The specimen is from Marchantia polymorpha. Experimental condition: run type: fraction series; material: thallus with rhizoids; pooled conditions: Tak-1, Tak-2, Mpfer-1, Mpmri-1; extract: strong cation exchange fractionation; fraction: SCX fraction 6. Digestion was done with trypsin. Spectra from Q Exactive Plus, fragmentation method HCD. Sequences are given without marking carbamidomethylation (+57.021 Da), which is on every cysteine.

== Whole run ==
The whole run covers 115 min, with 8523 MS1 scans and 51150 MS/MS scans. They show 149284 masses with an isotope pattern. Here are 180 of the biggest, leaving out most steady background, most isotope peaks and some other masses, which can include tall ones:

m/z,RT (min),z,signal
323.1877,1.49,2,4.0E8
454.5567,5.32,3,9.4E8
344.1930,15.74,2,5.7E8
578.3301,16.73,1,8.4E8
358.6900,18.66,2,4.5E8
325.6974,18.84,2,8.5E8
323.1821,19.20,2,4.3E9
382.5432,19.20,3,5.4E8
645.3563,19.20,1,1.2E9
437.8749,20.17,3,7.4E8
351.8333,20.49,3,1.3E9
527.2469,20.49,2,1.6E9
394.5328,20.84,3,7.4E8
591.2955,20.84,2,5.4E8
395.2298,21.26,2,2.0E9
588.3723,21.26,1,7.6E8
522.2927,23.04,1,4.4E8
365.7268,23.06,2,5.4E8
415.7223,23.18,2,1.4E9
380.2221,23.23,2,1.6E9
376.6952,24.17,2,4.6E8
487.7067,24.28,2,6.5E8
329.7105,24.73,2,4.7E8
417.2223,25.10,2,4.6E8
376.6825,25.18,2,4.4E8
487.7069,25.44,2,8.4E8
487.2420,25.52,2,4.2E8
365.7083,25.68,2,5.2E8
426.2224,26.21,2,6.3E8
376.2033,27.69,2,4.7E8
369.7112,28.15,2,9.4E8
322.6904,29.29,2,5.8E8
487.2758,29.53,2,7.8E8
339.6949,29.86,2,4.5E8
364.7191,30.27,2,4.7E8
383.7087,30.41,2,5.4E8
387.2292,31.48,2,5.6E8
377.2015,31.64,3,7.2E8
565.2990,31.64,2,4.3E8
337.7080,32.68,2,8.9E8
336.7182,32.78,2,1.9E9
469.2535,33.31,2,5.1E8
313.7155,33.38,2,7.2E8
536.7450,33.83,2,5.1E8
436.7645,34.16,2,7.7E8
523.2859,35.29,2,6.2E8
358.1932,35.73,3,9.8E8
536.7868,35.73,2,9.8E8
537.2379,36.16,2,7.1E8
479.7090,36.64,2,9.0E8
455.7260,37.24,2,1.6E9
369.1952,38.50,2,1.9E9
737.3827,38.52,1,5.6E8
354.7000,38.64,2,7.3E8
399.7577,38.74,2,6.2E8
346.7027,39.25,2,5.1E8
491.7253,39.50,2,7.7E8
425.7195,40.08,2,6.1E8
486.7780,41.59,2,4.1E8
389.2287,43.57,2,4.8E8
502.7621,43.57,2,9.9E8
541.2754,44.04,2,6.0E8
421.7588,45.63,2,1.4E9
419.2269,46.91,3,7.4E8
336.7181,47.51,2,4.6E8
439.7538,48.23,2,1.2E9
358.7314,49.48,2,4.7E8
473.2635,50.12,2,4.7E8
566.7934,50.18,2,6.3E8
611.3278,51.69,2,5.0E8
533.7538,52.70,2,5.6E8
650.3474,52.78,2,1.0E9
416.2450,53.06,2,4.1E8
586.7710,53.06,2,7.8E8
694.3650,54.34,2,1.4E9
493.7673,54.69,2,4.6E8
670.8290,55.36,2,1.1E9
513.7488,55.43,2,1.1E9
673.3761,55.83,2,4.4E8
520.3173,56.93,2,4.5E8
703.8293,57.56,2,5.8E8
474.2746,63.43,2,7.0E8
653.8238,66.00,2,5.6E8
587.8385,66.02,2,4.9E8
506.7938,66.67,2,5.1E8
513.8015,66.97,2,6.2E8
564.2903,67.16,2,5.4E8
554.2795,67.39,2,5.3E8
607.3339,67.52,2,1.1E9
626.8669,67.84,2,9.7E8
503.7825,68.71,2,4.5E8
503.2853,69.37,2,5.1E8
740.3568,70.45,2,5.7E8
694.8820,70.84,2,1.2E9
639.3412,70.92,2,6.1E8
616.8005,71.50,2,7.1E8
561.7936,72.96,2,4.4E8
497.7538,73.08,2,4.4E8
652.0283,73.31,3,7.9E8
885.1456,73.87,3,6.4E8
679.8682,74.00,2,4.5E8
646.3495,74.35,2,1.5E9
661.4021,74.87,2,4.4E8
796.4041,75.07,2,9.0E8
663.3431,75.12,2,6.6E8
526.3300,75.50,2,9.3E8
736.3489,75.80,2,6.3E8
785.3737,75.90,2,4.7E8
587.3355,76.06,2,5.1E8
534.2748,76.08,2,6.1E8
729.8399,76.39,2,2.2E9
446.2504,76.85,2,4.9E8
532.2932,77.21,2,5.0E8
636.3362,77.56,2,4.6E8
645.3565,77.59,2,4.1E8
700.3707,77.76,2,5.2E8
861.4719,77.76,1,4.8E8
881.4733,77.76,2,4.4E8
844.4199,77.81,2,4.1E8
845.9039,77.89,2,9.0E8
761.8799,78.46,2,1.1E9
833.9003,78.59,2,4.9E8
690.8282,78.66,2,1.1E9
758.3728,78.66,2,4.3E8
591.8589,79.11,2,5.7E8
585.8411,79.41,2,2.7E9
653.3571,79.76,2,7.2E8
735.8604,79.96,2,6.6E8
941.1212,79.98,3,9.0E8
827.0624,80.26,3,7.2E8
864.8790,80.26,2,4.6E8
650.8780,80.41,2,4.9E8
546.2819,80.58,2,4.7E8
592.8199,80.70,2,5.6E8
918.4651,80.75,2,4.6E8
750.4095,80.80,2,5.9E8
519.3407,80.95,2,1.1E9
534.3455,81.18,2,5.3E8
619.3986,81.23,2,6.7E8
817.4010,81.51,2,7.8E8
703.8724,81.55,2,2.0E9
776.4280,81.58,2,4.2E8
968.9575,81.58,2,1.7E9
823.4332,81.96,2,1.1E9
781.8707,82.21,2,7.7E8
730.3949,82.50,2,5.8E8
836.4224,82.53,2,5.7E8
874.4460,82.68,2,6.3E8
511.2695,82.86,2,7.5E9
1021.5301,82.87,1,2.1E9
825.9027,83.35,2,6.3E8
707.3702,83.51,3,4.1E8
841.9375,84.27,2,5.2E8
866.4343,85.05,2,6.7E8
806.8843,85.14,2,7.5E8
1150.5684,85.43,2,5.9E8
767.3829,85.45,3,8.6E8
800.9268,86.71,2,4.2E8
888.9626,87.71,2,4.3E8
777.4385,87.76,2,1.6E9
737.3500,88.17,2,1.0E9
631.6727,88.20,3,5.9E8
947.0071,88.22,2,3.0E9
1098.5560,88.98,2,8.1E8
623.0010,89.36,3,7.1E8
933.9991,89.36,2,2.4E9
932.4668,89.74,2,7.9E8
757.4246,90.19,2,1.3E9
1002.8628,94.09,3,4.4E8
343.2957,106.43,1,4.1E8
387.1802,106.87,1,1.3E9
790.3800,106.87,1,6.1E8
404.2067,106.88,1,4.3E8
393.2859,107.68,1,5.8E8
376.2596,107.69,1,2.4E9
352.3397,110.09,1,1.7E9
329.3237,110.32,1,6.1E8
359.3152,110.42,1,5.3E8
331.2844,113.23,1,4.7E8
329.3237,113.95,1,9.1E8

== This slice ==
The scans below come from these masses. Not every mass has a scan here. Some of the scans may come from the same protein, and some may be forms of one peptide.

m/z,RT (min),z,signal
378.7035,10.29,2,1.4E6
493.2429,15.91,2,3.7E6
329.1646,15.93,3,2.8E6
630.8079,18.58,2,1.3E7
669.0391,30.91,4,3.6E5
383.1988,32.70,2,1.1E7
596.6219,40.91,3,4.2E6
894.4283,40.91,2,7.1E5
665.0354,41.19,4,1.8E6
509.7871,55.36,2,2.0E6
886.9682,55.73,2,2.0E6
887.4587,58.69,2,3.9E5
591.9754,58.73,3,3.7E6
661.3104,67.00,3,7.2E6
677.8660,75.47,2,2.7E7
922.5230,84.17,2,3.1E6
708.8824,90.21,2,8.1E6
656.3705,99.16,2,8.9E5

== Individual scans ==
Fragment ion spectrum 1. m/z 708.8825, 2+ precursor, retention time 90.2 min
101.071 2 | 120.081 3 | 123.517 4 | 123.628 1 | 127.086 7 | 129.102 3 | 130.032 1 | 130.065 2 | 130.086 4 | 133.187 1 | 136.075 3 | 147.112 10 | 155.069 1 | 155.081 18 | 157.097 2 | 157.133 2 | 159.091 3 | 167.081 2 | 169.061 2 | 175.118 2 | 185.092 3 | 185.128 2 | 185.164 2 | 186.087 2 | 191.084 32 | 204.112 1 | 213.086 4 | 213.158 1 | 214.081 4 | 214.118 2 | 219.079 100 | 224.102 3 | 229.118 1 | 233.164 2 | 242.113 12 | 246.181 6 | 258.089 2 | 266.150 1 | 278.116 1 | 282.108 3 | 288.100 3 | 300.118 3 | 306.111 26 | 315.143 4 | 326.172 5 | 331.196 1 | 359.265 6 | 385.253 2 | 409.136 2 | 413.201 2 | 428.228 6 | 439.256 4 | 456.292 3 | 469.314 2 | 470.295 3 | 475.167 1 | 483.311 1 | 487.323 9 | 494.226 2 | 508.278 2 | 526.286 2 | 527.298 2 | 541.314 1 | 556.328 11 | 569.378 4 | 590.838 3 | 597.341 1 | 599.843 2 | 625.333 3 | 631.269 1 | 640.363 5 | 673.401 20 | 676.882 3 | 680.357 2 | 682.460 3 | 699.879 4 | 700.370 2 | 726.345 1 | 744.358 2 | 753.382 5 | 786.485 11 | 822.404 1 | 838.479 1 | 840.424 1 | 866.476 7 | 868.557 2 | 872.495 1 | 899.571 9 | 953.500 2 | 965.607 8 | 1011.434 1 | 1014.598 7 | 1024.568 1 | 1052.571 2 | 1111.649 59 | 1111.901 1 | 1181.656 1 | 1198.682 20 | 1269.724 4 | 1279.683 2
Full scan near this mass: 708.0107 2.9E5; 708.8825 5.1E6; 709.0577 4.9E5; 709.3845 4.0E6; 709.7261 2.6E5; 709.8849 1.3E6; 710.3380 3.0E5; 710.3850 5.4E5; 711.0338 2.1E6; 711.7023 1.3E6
Proposed peptide: M[Oxidation]ASPDLLWQLVK (confidence 0.99)
Peaks accounted for: b2+ (219.08), y9+ (1111.65), a2+ (191.08), b3+ (306.11), y10+ (1198.68), y5+ (673.40), b2-CH4SO+ (155.08), b3-CH4SO+ (242.11), y6+ (786.49), y9++ (556.33), y1+ (147.11), y7+ (899.57), y4+ (487.32), y8+ (1014.60), y2+ (246.18), y3+ (359.27), internal-LWQ (428.23), internal-PDL (326.17), internal-PDLL (439.26), internal-WQ (315.14), y11+ (1269.72), prec-H2O++ (699.88), y1-NH3+ (130.09), internal-PD (213.09), internal-SP (185.09), prec-CH4SO++ (676.88), y1-H2O+ (129.10), internal-SPD-H2O (282.11), y10-H2O++ (590.84), b3-H2O+ (288.10), internal-SPD (300.12), y4-NH3+ (470.30), internal-PDLLW (625.33), imm W (159.09), y10++ (599.84), prec-NH3++ (700.37), b7+ (744.36), internal-SP-H2O (167.08), internal-SP-CO (157.10), internal-SPDL (413.20), internal-WQLV (527.30), imm Q (101.07), y4-H2O+ (469.31), internal-LV-CO (185.16), b7-CH4SO+ (680.36), internal-DL (229.12), b6+ (631.27), internal-LLWQ (541.31), a3+ (278.12), b7-H2O+ (726.35), internal-LV (213.16), y10-NH3+ (1181.66)

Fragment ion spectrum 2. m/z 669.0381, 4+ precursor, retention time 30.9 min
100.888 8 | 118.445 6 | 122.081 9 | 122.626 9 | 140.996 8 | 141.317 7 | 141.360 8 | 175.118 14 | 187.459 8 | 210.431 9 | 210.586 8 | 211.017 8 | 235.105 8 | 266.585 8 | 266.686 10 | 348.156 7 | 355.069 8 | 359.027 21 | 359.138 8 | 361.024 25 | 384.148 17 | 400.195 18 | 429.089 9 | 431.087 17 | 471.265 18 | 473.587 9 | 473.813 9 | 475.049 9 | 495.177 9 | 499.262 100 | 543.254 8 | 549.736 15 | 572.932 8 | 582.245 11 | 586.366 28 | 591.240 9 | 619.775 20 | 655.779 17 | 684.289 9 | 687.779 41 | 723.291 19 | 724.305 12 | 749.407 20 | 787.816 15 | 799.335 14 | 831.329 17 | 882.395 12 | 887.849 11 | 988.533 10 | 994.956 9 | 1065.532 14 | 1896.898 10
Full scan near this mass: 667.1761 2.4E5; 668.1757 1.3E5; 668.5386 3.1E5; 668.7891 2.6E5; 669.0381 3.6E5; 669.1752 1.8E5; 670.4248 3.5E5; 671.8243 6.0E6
Proposed peptide: RGDAVPNGDQSEAPDSHM[Oxidation]DEEATAR at M+2 (confidence 0.75); alternatively RGDAVPNGDQ[Deamidated]SEAPDSHM[Oxidation]DEEATAR at M+1 (confidence 0.05)
Deamidation and a 13C precursor both add about 1 Da.
Peaks accounted for, taking the likeliest candidate: b5+ (499.26), y12++ (687.78), y13++ (723.29), a5+ (471.27), b4+ (400.20), internal-PNGD (384.15), y15++ (831.33), y12-CH4SO++ (655.78), y14++ (787.82), y1+ (175.12), y15-CH4SO++ (799.34), b9+ (882.40)

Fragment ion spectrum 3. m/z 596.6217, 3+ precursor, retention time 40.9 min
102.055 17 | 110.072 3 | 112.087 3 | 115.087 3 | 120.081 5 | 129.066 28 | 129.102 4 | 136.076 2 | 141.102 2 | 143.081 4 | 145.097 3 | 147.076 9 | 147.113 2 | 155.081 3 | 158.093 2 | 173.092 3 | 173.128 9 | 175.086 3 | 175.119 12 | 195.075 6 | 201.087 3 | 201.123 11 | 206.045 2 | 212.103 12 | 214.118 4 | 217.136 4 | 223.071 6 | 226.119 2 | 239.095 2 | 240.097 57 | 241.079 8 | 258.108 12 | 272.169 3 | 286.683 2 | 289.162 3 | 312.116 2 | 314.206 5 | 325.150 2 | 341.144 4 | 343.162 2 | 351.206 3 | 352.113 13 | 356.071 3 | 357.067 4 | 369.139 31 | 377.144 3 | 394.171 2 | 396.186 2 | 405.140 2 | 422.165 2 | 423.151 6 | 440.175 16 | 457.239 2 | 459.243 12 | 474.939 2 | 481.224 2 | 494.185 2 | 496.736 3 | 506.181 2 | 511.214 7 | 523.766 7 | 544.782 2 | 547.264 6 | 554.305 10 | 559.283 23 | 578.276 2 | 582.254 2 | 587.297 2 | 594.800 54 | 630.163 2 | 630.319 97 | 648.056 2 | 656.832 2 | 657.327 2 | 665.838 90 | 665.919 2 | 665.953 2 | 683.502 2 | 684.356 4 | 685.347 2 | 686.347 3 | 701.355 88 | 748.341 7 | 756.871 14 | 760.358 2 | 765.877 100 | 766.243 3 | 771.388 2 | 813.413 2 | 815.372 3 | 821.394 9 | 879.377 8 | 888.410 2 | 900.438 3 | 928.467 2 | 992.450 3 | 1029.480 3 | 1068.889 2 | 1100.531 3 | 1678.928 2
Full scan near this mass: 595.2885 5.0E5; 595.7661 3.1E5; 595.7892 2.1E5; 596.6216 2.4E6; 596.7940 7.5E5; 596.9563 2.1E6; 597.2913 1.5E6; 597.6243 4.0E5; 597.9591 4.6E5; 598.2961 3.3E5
Proposed peptide: EQEAAAAAESEEQLRR (confidence 0.99)
Peaks accounted for: y14++ (765.88), y11++ (630.32), y12++ (665.84), y13++ (701.36), b2-H2O+ (240.10), y10++ (594.80), b3-H2O+ (369.14), y9++ (559.28), a1+ (102.06), b4-H2O+ (440.18), y14-H2O++ (756.87), y1+ (175.12), y7++ (459.24), b2+ (258.11), y15-NH3++ (821.39), b2-NH3+ (241.08), y8++ (523.77), b5-H2O+ (511.21), internal-AAA (214.12), internal-AA (143.08), internal-EA-CO (173.09), internal-EA (201.09), y5++ (351.21), internal-AA-CO (115.09), imm R-NH3 (112.09), y9-NH3+ (1100.53), b6-H2O+ (582.25), y12-NH3++ (657.33), y6-NH3+ (813.41), internal-EAAA (343.16), y12-H2O++ (656.83), y1-NH3+ (158.09), y4++ (286.68)

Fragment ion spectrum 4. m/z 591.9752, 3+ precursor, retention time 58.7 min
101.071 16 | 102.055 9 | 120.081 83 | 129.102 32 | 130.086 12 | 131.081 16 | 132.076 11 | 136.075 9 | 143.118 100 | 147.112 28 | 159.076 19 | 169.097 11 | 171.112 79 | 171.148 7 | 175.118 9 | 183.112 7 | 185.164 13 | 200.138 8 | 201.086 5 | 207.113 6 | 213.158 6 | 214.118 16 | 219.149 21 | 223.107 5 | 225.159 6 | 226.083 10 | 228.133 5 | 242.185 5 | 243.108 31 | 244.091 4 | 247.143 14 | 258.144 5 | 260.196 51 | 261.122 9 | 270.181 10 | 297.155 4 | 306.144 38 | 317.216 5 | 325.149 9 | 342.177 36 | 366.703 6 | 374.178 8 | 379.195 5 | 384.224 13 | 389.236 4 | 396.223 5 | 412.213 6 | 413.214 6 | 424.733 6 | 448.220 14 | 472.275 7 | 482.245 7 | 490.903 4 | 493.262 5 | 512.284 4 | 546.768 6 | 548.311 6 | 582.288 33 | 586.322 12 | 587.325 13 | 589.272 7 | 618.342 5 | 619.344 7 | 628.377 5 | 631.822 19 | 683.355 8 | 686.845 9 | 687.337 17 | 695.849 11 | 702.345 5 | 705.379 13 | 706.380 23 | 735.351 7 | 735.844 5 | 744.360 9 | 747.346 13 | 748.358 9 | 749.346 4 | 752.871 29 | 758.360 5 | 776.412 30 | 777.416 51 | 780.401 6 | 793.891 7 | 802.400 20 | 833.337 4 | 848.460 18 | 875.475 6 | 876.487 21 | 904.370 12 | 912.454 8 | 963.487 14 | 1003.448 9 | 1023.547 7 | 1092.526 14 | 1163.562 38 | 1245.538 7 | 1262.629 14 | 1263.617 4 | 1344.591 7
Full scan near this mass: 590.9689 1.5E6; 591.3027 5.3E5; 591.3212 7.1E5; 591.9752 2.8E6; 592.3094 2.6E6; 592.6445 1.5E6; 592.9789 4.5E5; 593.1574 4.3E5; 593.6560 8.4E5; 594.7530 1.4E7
Proposed peptide: AVVNQVAEN[Deamidated]GYRPDLK (confidence 0.99)
Peaks accounted for: a2+ (143.12), b2+ (171.11), y2+ (260.20), y10+ (1163.56), internal-VNQ (342.18), y10++ (582.29), y1-H2O+ (129.10), internal-NQ (243.11), y13++ (752.87), y1+ (147.11), y14++ (802.40), y11++ (631.82), y7+ (848.46), y12-NH3++ (687.34), internal-VN (214.12), imm Q (101.07), y11+ (1262.63), y9+ (1092.53), y8+ (963.49), b4+ (384.22), y1-NH3+ (130.09), y12++ (695.85), b3+ (270.18), y13-NH3++ (744.36), y12-H2O++ (686.85), imm E (102.06), imm Y (136.08), internal-QV-CO (200.14), y8++ (482.25), y4+ (472.28), y14-NH3++ (793.89), internal-NQVA (413.21), y9++ (546.77), y7++ (424.73), y6++ (396.22), a3+ (242.19), internal-AE (201.09), y5+ (628.38), internal-QV (228.13), b14-NH3++ (749.35), b5+ (512.28)

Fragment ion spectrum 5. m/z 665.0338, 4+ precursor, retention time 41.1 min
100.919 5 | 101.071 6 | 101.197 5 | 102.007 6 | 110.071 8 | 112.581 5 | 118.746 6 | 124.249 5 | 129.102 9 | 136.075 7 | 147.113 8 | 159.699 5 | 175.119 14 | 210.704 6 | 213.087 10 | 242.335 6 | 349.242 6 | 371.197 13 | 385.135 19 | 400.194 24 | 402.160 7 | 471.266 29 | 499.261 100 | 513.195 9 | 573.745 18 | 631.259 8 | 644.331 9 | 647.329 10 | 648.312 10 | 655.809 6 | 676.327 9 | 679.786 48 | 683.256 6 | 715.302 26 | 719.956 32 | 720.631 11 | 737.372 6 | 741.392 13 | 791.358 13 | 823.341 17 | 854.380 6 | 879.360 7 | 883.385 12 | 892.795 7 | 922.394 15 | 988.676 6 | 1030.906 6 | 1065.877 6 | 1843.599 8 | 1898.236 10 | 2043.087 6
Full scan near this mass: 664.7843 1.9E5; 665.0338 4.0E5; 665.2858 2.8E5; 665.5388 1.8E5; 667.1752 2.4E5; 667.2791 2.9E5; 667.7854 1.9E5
Proposed peptide: RGDAVPN[Deamidated]GDQSEAPDSHMDEEATAR at M+1 (confidence 0.90)
Peaks accounted for: b5+ (499.26), y12++ (679.79), y20+++ (719.96), a5+ (471.27), y13++ (715.30), b4+ (400.19), internal-PN[Deamidated]GD (385.14), y10++ (573.75), y15++ (823.34), y8+ (922.39), y1+ (175.12), y7+ (791.36), b9+ (883.39), internal-PN[Deamidated] (213.09), internal-PN[Deamidated]GDQ (513.20), y6+ (676.33), imm H (110.07), y11++ (631.26), imm Q (101.07), y19++ (1030.91)

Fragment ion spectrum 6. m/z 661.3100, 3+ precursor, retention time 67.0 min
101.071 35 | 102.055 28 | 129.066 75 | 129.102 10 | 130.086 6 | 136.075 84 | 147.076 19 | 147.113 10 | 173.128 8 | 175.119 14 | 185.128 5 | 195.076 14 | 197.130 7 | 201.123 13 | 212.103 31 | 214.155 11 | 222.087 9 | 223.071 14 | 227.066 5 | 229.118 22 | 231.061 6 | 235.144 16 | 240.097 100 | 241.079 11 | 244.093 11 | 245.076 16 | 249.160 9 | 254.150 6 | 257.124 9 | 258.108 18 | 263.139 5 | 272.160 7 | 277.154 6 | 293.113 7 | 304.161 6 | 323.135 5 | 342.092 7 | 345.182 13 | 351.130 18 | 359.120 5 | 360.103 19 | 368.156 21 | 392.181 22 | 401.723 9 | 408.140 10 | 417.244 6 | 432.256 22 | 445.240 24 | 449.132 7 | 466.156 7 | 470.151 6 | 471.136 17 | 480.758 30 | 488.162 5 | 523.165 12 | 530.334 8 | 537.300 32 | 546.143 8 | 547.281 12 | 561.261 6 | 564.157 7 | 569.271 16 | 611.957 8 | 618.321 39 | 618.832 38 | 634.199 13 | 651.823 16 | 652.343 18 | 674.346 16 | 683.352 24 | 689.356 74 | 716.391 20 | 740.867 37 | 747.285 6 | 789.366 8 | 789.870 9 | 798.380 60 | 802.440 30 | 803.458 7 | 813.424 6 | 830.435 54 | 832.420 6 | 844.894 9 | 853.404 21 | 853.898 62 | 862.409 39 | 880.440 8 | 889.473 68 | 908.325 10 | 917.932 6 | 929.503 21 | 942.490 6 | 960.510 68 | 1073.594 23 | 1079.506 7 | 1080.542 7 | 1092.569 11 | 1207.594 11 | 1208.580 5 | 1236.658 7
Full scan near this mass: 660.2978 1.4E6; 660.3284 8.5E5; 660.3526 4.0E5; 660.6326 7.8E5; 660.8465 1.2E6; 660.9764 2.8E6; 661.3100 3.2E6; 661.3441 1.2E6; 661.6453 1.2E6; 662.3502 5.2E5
Proposed peptide: EQQDDEYLASLAADREK at M+1 (confidence 0.99)
Peaks accounted for: b2-H2O+ (240.10), imm Y (136.08), y6+ (689.36), y9+ (960.51), y8+ (889.47), y15-NH3++ (853.90), y14++ (798.38), y5+ (618.32), y15++ (862.41), y11++ (618.83), y13++ (740.87), imm Q (101.07), y10++ (537.30), y9++ (480.76), y7+ (802.44), a1+ (102.06), y12++ (683.35), y8++ (445.24), y10+ (1073.59), y3+ (432.26), y15-H2O++ (853.40), b3-H2O+ (368.16), internal-DDE (360.10), b2+ (258.11), internal-DE (245.08), y12-H2O++ (674.35), y6++ (345.18), internal-SL (201.12), y4+ (547.28), internal-DDEY (523.17), internal-QD (244.09), b2-NH3+ (241.08), b7+ (908.33), internal-DEY (408.14), y1+ (147.11), y1-H2O+ (129.10), internal-QQ (257.12), y7++ (401.72), y14-NH3++ (789.87), internal-YL-CO (249.16), internal-SL-CO (173.13), internal-DDE-H2O (342.09), internal-LAS (272.16), y11+ (1236.66), internal-EY (293.11), internal-YL (277.15), internal-LAS-H2O (254.15), y16-NH3++ (917.93), y9-H2O+ (942.49), y1-NH3+ (130.09), internal-DD (231.06), internal-DE-H2O (227.07), internal-QDDE (488.16), internal-LA (185.13), internal-QDD (359.12)

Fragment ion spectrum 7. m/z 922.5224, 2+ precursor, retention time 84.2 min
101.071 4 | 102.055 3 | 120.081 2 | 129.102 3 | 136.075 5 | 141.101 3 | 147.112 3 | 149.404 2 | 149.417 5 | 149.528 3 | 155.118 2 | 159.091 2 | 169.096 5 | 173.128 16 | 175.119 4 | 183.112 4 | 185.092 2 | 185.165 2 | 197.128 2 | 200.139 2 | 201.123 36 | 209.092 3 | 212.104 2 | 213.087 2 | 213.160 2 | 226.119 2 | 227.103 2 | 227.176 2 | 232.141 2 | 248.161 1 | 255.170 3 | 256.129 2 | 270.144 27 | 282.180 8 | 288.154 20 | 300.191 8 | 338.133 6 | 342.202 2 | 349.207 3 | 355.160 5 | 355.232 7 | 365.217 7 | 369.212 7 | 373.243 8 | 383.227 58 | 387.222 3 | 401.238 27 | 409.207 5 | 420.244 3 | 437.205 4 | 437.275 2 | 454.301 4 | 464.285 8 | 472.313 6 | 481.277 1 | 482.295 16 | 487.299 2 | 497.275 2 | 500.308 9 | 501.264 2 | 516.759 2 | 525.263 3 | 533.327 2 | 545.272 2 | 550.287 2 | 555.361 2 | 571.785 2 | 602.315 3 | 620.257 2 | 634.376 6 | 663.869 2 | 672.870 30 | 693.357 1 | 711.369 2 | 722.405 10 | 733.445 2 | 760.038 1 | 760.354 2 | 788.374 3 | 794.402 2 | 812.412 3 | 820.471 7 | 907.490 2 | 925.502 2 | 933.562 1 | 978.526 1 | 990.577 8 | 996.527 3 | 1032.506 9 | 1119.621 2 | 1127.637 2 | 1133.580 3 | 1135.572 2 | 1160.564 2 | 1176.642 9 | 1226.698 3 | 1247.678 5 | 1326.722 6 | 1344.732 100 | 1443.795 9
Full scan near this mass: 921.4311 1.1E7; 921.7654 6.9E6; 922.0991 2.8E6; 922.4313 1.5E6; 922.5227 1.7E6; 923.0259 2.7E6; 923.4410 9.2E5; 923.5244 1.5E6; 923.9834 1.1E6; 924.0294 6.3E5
Proposed peptide: TVSIVPAGEGLSVTLATTK (confidence 0.99)
Peaks accounted for: y14+ (1344.73), b4-H2O+ (383.23), b2+ (201.12), y14++ (672.87), b4+ (401.24), b3-H2O+ (270.14), b3+ (288.15), a2+ (173.13), b5-H2O+ (482.30), y15++ (722.41), b5+ (500.31), y15+ (1443.80), y12+ (1176.64), internal-VSI (300.19), internal-VSI-H2O (282.18), a4+ (373.24), y10+ (990.58), y8+ (820.47), a5+ (472.31), y6+ (634.38), y14-H2O+ (1326.72), internal-PA (169.10), y13+ (1247.68), internal-PAGE (355.16), b2-H2O+ (183.11), imm E (102.06), internal-TLAT (387.22), internal-PAGEGL (525.26), y1-H2O+ (129.10), y3+ (349.21), internal-PA-CO (141.10), y1+ (147.11), y4+ (420.24), internal-IV-CO (185.17), internal-IV (213.16), y14-H2O++ (663.87), internal-PAG (226.12), y11+ (1119.62), y5+ (533.33), y7+ (733.45), internal-VP (197.13), y9+ (933.56), y2+ (248.16)

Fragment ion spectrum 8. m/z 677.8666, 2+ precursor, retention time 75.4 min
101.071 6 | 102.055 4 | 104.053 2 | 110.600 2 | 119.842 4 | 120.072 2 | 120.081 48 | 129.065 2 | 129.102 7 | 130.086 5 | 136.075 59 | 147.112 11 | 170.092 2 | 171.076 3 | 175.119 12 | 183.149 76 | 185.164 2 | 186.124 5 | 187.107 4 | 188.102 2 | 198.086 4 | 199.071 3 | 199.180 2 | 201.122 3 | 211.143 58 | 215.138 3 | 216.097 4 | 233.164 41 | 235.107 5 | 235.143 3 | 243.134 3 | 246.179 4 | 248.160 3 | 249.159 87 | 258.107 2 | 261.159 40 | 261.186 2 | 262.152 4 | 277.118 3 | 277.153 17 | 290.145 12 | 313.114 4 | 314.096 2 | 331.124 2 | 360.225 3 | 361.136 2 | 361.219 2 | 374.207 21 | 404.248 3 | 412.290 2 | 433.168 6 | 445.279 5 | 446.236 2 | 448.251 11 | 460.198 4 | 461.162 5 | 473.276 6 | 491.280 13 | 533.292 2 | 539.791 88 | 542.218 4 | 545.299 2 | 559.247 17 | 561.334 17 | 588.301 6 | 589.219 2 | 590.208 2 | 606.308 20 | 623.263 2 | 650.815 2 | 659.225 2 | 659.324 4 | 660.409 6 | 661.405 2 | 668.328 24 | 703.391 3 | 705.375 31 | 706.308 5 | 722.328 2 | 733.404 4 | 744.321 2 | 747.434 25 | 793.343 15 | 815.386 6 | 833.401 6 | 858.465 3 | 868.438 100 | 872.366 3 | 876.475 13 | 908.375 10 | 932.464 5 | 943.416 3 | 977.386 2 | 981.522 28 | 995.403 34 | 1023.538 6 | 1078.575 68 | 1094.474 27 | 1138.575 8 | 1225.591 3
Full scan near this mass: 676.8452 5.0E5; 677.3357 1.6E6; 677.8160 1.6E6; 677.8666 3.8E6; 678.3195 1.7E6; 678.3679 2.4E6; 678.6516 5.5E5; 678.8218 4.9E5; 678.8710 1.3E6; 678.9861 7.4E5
Proposed peptide: YIPLYVDSSAVK (confidence 0.99)
Peaks accounted for: y8+ (868.44), y10++ (539.79), a2+ (249.16), internal-IP-CO (183.15), y10+ (1078.58), imm Y (136.08), internal-IP (211.14), y7+ (705.38), y9+ (981.52), b3+ (374.21), y6+ (606.31), b2+ (277.15), y5+ (491.28), y1+ (147.11), y1-H2O+ (129.10), y6-H2O+ (588.30), internal-PLYV (473.28), y1-NH3+ (130.09), y2+ (246.18), y4+ (404.25), internal-DSSA (361.14)

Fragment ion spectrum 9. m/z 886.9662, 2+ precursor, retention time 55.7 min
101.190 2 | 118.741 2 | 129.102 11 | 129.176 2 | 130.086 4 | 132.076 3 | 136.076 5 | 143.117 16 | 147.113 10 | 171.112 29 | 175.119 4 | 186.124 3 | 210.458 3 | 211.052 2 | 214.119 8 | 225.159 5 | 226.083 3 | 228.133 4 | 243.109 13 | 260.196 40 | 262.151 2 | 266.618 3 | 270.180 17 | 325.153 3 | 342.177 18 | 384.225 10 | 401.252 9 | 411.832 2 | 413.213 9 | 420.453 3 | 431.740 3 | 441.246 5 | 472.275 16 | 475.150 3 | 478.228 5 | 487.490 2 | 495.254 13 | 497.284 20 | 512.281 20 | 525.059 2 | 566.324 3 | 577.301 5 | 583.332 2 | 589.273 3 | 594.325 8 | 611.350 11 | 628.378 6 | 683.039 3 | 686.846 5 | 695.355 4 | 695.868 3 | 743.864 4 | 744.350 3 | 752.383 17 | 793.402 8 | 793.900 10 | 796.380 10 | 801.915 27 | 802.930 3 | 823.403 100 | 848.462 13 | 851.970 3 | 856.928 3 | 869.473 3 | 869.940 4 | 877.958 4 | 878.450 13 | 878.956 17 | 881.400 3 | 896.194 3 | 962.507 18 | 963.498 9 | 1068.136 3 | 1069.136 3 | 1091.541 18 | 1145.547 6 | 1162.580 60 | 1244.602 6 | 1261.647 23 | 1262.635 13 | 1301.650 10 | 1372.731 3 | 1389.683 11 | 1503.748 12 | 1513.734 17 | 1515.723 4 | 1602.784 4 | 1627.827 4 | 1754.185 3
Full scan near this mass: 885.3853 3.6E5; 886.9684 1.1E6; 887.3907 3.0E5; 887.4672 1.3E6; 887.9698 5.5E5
Compared with scan 4, this peptide measures about 0.99 Da lighter. Recurring here: that scan's b3+, b4+, b5+, y1+, y2+, y4+, y5+ and y7+. Moved by the same mass, divided by the ion's charge: that scan's y8+ to 962.51, y9+ to 1091.54, y10+ to 1162.58, y11+ to 1261.65, y12++ to 695.36.
Proposed peptide: AVVNQVAENGYRPDLK (confidence 0.99)
Peaks accounted for: y10+ (1162.58), y2+ (260.20), b2+ (171.11), y14++ (801.92), y11+ (1261.65), b5+ (512.28), y9+ (1091.54), internal-VNQ (342.18), y8+ (962.51), b14+ (1513.73), y13++ (752.38), prec-NH3++ isotope (878.96), b3+ (270.18), a2+ (143.12), y4+ (472.28), y7+ (848.46), b5-NH3+ (495.25), prec-NH3++ (878.45), internal-NQ (243.11), y13+ (1503.75), y1-H2O+ (129.10), b6+ (611.35), b4+ (384.23), y1+ (147.11), y14-NH3++ isotope (793.90), b12+ (1301.65), internal-NQVA (413.21), y14-NH3++ (793.40), internal-VN (214.12), b6-NH3+ (594.33), y5+ (628.38), b11+ (1145.55), y12-NH3++ (686.85), internal-VVNQ (441.25), imm Y (136.08), y13-NH3++ (743.86), y12++ (695.36), prec-H2O++ (877.96), internal-QV (228.13), y1-NH3+ (130.09), internal-VN-CO (186.12)

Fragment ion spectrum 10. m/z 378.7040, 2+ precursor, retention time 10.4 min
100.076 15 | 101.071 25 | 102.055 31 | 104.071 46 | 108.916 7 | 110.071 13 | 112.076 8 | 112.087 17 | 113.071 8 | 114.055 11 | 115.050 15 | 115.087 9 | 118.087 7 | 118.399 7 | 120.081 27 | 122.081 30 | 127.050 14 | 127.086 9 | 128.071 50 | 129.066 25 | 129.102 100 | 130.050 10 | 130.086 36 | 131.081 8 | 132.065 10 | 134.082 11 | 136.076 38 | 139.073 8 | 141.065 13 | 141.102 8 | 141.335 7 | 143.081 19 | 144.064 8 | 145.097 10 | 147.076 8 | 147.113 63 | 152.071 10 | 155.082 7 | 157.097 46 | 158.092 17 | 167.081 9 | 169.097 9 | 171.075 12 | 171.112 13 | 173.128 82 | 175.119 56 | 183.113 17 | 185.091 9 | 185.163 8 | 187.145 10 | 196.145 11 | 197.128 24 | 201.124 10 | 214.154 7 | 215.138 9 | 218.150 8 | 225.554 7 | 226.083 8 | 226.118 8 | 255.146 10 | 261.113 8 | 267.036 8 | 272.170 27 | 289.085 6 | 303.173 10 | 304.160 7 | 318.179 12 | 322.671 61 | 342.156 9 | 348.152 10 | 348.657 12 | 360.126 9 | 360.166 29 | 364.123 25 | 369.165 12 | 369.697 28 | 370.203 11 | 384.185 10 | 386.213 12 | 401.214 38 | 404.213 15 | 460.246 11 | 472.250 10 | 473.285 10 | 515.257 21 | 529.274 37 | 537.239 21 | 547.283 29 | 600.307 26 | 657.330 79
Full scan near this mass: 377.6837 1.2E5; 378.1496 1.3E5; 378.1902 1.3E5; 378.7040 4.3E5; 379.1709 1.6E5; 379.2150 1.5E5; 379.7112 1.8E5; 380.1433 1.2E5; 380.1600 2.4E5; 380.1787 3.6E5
Proposed peptide: VGAGAPER (confidence 0.99)
Peaks accounted for: a2+ (129.10), y7+ (657.33), y1+ (175.12), b2+ (157.10), y3+ (401.21), y5+ (529.27), imm E (102.06), prec-H2O++ (369.70), y6+ (600.31), y1-NH3+ (158.09), imm R-NH3 (112.09), y3-NH3+ (384.19), y4+ (472.25), internal-GAP (226.12), y2+ (304.16)

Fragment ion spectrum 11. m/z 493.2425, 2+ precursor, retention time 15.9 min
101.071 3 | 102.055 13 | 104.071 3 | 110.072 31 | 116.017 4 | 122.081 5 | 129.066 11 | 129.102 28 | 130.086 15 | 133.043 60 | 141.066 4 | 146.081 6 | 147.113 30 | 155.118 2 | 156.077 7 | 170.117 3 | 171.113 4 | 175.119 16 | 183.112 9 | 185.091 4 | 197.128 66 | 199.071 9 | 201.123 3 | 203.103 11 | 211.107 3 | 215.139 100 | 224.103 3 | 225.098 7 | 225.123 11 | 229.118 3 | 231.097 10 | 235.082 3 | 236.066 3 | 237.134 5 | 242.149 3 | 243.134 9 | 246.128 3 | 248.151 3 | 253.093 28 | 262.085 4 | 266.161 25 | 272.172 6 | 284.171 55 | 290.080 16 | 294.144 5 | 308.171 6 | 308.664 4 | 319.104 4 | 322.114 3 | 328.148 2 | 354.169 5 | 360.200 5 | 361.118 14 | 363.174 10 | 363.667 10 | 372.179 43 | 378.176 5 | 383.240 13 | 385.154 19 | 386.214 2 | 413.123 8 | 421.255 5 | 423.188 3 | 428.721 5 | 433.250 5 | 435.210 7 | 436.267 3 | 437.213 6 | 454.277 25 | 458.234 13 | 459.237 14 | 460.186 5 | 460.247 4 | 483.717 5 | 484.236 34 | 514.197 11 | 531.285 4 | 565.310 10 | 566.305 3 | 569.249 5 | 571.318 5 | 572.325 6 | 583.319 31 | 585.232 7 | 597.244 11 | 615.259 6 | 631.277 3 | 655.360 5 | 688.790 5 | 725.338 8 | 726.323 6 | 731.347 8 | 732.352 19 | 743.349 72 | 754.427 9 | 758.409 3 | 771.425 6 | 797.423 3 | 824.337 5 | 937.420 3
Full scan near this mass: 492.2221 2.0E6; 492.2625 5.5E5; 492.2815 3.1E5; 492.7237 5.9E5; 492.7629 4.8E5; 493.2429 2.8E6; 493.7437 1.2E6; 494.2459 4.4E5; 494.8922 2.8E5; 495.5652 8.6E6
Proposed peptide: EICEAVHK (confidence 0.99)
Peaks accounted for: a2+ (215.14), y6+ (743.35), imm C(cam) (133.04), y2+ (284.17), y6++ (372.18), prec-H2O++ (484.24), y5+ (583.32), imm H (110.07), y1+ (147.11), y1-H2O+ (129.10), y2-H2O+ (266.16), y4+ (454.28), b3-H2O+ (385.15), internal-CE (290.08), y1-NH3+ (130.09), internal-CEA (361.12), a1+ (102.06), y3+ (383.24), b2-H2O+ (225.12), b4-H2O+ (514.20), y6-NH3++ (363.67), y5-H2O+ (565.31), y6-H2O++ (363.17), b2+ (243.13), y6-H2O+ (725.34), b5-H2O+ (585.23), internal-AVH (308.17), y6-NH3+ (726.32), internal-EAVH (437.21), internal-CEAV (460.19), internal-VH (237.13), y7++ (428.72), internal-CE-CO (262.09), internal-AV (171.11), y4-H2O+ (436.27)

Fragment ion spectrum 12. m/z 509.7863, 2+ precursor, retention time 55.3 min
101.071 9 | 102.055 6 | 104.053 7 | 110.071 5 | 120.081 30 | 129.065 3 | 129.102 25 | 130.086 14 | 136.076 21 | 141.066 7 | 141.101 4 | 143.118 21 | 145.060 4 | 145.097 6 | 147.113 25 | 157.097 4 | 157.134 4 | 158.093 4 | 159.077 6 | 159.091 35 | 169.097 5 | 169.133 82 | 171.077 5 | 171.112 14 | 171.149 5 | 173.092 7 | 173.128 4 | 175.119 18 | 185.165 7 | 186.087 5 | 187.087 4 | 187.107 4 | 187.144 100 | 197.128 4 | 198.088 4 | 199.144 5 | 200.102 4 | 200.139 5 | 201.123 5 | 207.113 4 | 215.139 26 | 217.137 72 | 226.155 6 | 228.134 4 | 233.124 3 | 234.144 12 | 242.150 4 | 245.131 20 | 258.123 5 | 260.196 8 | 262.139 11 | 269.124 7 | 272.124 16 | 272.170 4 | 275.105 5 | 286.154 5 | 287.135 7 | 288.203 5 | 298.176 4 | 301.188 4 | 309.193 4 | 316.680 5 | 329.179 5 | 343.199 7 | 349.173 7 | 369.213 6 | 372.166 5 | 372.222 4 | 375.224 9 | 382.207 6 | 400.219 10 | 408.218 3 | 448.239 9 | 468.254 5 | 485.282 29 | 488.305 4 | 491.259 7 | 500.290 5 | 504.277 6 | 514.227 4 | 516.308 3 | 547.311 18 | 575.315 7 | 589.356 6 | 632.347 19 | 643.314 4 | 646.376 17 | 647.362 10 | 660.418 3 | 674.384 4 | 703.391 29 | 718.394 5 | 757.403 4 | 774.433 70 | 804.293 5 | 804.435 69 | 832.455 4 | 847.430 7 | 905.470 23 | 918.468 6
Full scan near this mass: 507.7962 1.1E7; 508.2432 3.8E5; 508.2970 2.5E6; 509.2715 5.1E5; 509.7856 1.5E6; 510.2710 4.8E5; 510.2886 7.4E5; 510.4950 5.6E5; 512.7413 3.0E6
Proposed peptide: LMANTLIDK (confidence 0.98)
Peaks accounted for: a2+ (217.14), y7+ (774.43), y6+ (703.39), y1-H2O+ (129.10), y1+ (147.11), y8+ (905.47), b2+ (245.13), y1-NH3+ (130.09), y2+ (262.14), internal-ANTL (400.22), y3+ (375.22), internal-ANT (287.14), imm M (104.05), y6-H2O++ (343.20), internal-ANT-H2O (269.12), y5+ (589.36), internal-NTL (329.18), y7-NH3+ (757.40), b5-NH3+ (514.23), y4+ (488.31)
Further peaks fit a co-eluting peptide: GGAWVVVDSK/2 at m/z 509.27, with b3+ (186.09), y2+ (234.14), y3+ (349.17), b4+ (372.17), y4+ (448.24), y5+ (547.31), y6+ (646.38), y7+ (832.46)

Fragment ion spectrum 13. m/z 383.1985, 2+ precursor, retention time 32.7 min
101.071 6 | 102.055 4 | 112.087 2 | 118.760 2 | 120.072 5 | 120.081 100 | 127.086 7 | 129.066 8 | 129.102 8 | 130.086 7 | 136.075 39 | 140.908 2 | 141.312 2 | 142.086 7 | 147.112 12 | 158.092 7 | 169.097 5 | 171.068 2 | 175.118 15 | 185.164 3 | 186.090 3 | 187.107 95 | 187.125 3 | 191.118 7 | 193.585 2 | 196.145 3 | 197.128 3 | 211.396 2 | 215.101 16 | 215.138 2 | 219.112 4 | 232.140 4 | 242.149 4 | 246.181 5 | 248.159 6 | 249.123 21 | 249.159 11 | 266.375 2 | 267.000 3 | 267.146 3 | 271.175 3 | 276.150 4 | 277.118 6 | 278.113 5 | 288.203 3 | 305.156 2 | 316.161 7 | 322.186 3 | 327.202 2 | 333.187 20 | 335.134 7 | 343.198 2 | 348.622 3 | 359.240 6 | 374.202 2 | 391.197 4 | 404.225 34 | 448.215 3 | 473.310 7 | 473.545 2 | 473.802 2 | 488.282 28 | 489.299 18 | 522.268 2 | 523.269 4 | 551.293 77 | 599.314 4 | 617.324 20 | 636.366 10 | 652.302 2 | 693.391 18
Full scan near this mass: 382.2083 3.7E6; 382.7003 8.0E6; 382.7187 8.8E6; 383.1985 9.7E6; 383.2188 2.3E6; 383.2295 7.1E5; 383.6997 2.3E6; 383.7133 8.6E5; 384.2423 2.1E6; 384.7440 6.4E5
Proposed peptide: DVFATGR (confidence 0.80)
Peaks accounted for: imm F (120.08), a2+ (187.11), y5+ (551.29), y4+ (404.23), y3+ (333.19), b2+ (215.10), y1+ (175.12), y3-NH3+ (316.16), internal-FA-CO (191.12), y1-NH3+ (158.09), internal-FA (219.11), y2+ (232.14), y5++ (276.15), y5-H2O++ (267.15), imm R-NH3 (112.09)

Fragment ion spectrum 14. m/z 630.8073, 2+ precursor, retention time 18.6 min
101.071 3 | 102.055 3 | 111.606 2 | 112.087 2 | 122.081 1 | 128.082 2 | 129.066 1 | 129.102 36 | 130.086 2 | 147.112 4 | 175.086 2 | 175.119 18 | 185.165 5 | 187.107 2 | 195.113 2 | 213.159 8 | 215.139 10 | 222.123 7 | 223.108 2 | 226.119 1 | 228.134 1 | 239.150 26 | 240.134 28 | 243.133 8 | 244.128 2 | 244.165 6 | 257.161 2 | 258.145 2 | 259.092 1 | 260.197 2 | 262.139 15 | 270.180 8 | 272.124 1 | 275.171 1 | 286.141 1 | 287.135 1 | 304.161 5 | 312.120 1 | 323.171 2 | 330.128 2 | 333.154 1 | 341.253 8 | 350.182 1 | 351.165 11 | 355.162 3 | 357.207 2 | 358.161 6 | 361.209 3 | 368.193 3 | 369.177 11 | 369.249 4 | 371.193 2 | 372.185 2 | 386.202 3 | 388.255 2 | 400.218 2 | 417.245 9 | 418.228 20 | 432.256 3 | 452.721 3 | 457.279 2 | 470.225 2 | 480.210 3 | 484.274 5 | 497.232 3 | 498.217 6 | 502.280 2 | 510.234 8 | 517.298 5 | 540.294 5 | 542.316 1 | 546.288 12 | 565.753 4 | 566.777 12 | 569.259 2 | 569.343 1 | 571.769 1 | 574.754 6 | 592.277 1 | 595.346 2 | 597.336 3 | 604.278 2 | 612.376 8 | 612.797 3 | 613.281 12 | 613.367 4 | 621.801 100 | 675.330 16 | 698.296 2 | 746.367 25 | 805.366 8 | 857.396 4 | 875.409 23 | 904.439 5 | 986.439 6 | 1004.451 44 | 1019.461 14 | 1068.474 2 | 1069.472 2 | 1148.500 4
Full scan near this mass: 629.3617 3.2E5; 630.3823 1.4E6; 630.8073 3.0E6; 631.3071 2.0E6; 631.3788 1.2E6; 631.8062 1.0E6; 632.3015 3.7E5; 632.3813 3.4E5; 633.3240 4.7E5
Proposed peptide: QKEEAEELER (confidence 0.99)
Peaks accounted for: prec-H2O++ (621.80), y8+ (1004.45), b2-NH3+ (240.13), b2-H2O+ (239.15), y6+ (746.37), y7+ (875.41), y1+ (175.12), y5+ (675.33), y4+ (546.29), y9++ (566.78), b3-NH3+ (369.18), internal-EL-CO (215.14), y3+ (417.25), internal-EL (243.13), y8-H2O+ (986.44), b4-NH3+ (498.22), y2+ (304.16), y7-H2O+ (857.40), b3+ (386.20), b4-H2O+ (497.23), imm E (102.06), a1+ (101.07), b3-H2O+ (368.19), b2+ (257.16), b9-NH3+ (1069.47), b5-NH3+ (569.26), internal-KE (258.15), b9-H2O+ (1068.47), y3-NH3+ (400.22), imm R-NH3 (112.09), internal-EEA (330.13), b8-H2O++ (470.23), b6-NH3+ (698.30), internal-EEA-H2O (312.12), y2-NH3+ (287.14), internal-EE (259.09)

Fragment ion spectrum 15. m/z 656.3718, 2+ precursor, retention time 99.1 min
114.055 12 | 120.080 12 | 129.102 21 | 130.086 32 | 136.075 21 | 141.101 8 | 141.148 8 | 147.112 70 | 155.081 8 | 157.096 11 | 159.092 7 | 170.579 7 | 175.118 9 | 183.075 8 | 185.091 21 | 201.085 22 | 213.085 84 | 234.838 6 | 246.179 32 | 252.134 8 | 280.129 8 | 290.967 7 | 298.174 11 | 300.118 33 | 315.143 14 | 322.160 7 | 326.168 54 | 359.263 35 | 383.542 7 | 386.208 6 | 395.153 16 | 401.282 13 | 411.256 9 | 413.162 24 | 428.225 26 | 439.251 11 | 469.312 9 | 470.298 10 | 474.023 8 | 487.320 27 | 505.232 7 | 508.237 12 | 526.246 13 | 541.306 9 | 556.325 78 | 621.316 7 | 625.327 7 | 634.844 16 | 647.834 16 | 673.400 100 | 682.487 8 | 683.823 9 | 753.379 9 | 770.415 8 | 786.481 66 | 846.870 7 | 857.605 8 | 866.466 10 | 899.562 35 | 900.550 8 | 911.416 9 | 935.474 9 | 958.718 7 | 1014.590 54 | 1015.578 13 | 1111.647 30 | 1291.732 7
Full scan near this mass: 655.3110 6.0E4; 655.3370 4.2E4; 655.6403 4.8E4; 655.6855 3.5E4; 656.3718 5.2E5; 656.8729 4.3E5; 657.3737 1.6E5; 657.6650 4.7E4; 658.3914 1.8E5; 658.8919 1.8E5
Relative to scan 1, this peptide measures about 105.02 Da lighter. Recurring here: scan 1's y3+, y4+, y5+, y6+, y7+, y8+, y9+ and y9++. Moved by the same mass: that scan's b2+ to 114.06 (b1+ here), b3+ to 201.09 (b2+ here), b6+ to 526.25 (b5+ here).
Proposed peptide: [Acetyl]-ASPDLLWQLVK (confidence 0.99)
Peaks accounted for: y5+ (673.40), internal-PD (213.09), y9++ (556.33), y1+ (147.11), y6+ (786.48), y8+ (1014.59), internal-PDL (326.17), y7+ (899.56), y3+ (359.26), internal-SPD (300.12), y2+ (246.18), y1-NH3+ (130.09), y9+ (1111.65), y4+ (487.32), internal-LWQ (428.23), b4+ (413.16), b2+ (201.09), internal-SP (185.09), y1-H2O+ (129.10), b4-H2O+ (395.15), internal-WQ (315.14), b5+ (526.25), b5-H2O+ (508.24), b1+ (114.06), internal-PDLL (439.25), internal-SP-CO (157.10), y4-NH3+ (470.30), internal-LLWQ (541.31), y4-H2O+ (469.31), b3-H2O+ (280.13), b2-H2O+ (183.08), imm W (159.09), b6-H2O+ (621.32), internal-PDLLW (625.33)

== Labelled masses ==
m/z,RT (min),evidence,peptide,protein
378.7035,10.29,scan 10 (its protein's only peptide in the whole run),VGAGAPER,Cyclin-like domain-containing protein (A0A176WRD5) (rests on one peptide)
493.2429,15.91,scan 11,EICEAVHK,aldehyde dehydrogenase (NAD(+)) (A0A176VR80)
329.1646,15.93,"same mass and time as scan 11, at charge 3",EICEAVHK,aldehyde dehydrogenase (NAD(+)) (A0A176VR80)
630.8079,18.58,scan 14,QKEEAEELER,UBX domain-containing protein (A0AAF6AS76)
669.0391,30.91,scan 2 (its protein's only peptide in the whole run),RGDAVPNGDQSEAPDSHM[Oxidation]DEEATAR at M+2 (uncertain),"Importin subunit alpha (A0A176WBE4), if the peptide is right (rests on one peptide)"
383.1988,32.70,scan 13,DVFATGR (uncertain),"aldehyde dehydrogenase (NAD(+)) (A0A176VR80), if the peptide is right"
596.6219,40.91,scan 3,EQEAAAAAESEEQLRR,UBX domain-containing protein (A0AAF6AS76)
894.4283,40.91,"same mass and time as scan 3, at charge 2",EQEAAAAAESEEQLRR,UBX domain-containing protein (A0AAF6AS76)
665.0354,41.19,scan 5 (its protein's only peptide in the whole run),RGDAVPN[Deamidated]GDQSEAPDSHMDEEATAR at M+1,Importin subunit alpha (A0A176WBE4) (rests on one peptide)
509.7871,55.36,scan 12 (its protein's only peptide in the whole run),LMANTLIDK,Importin subunit alpha (A0A176WBE4) (rests on one peptide)
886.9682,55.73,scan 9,AVVNQVAENGYRPDLK,Ribosomal eL28/Mak16 domain-containing protein (A0AAF6AUP7)
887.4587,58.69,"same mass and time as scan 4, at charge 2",AVVNQVAEN[Deamidated]GYRPDLK,Ribosomal eL28/Mak16 domain-containing protein (A0AAF6AUP7)
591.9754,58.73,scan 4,AVVNQVAEN[Deamidated]GYRPDLK,Ribosomal eL28/Mak16 domain-containing protein (A0AAF6AUP7)
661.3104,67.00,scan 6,EQQDDEYLASLAADREK at M+1,UBX domain-containing protein (A0AAF6AS76)
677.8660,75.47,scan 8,YIPLYVDSSAVK,aldehyde dehydrogenase (NAD(+)) (A0A176VR80)
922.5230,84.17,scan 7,TVSIVPAGEGLSVTLATTK,Ribosomal eL28/Mak16 domain-containing protein (A0AAF6AUP7)
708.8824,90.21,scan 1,M[Oxidation]ASPDLLWQLVK,Ribosomal eL28/Mak16 domain-containing protein (A0AAF6AUP7)
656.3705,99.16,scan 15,[Acetyl]-ASPDLLWQLVK,Ribosomal eL28/Mak16 domain-containing protein (A0AAF6AUP7)

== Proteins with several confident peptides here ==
- Scans 1, 4, 7, 9 and 15: 4 peptides of Ribosomal eL28/Mak16 domain-containing protein (Mp_1g26940, A0AAF6AUP7). These scans cover residues 4-15, 57-75 and 101-116 of its 149 residues.
- Scans 3, 6 and 14: 3 peptides of UBX domain-containing protein (Mp_1g20270, A0AAF6AS76). These scans cover residues 700-716, 731-746 and 752-761 of its 859 residues.
- Scans 5 and 12: 2 peptides of Importin subunit alpha (AXG93_3902s1070, A0A176WBE4). These scans cover residues 50-74 and 513-521 of its 560 residues. Scan 2 may belong here too.
- Scans 8 and 11: 2 peptides of aldehyde dehydrogenase (NAD(+)) (AXG93_4697s1420, A0A176VR80). These scans cover residues 216-223 and 326-337 of its 648 residues. Scan 13 may belong here too.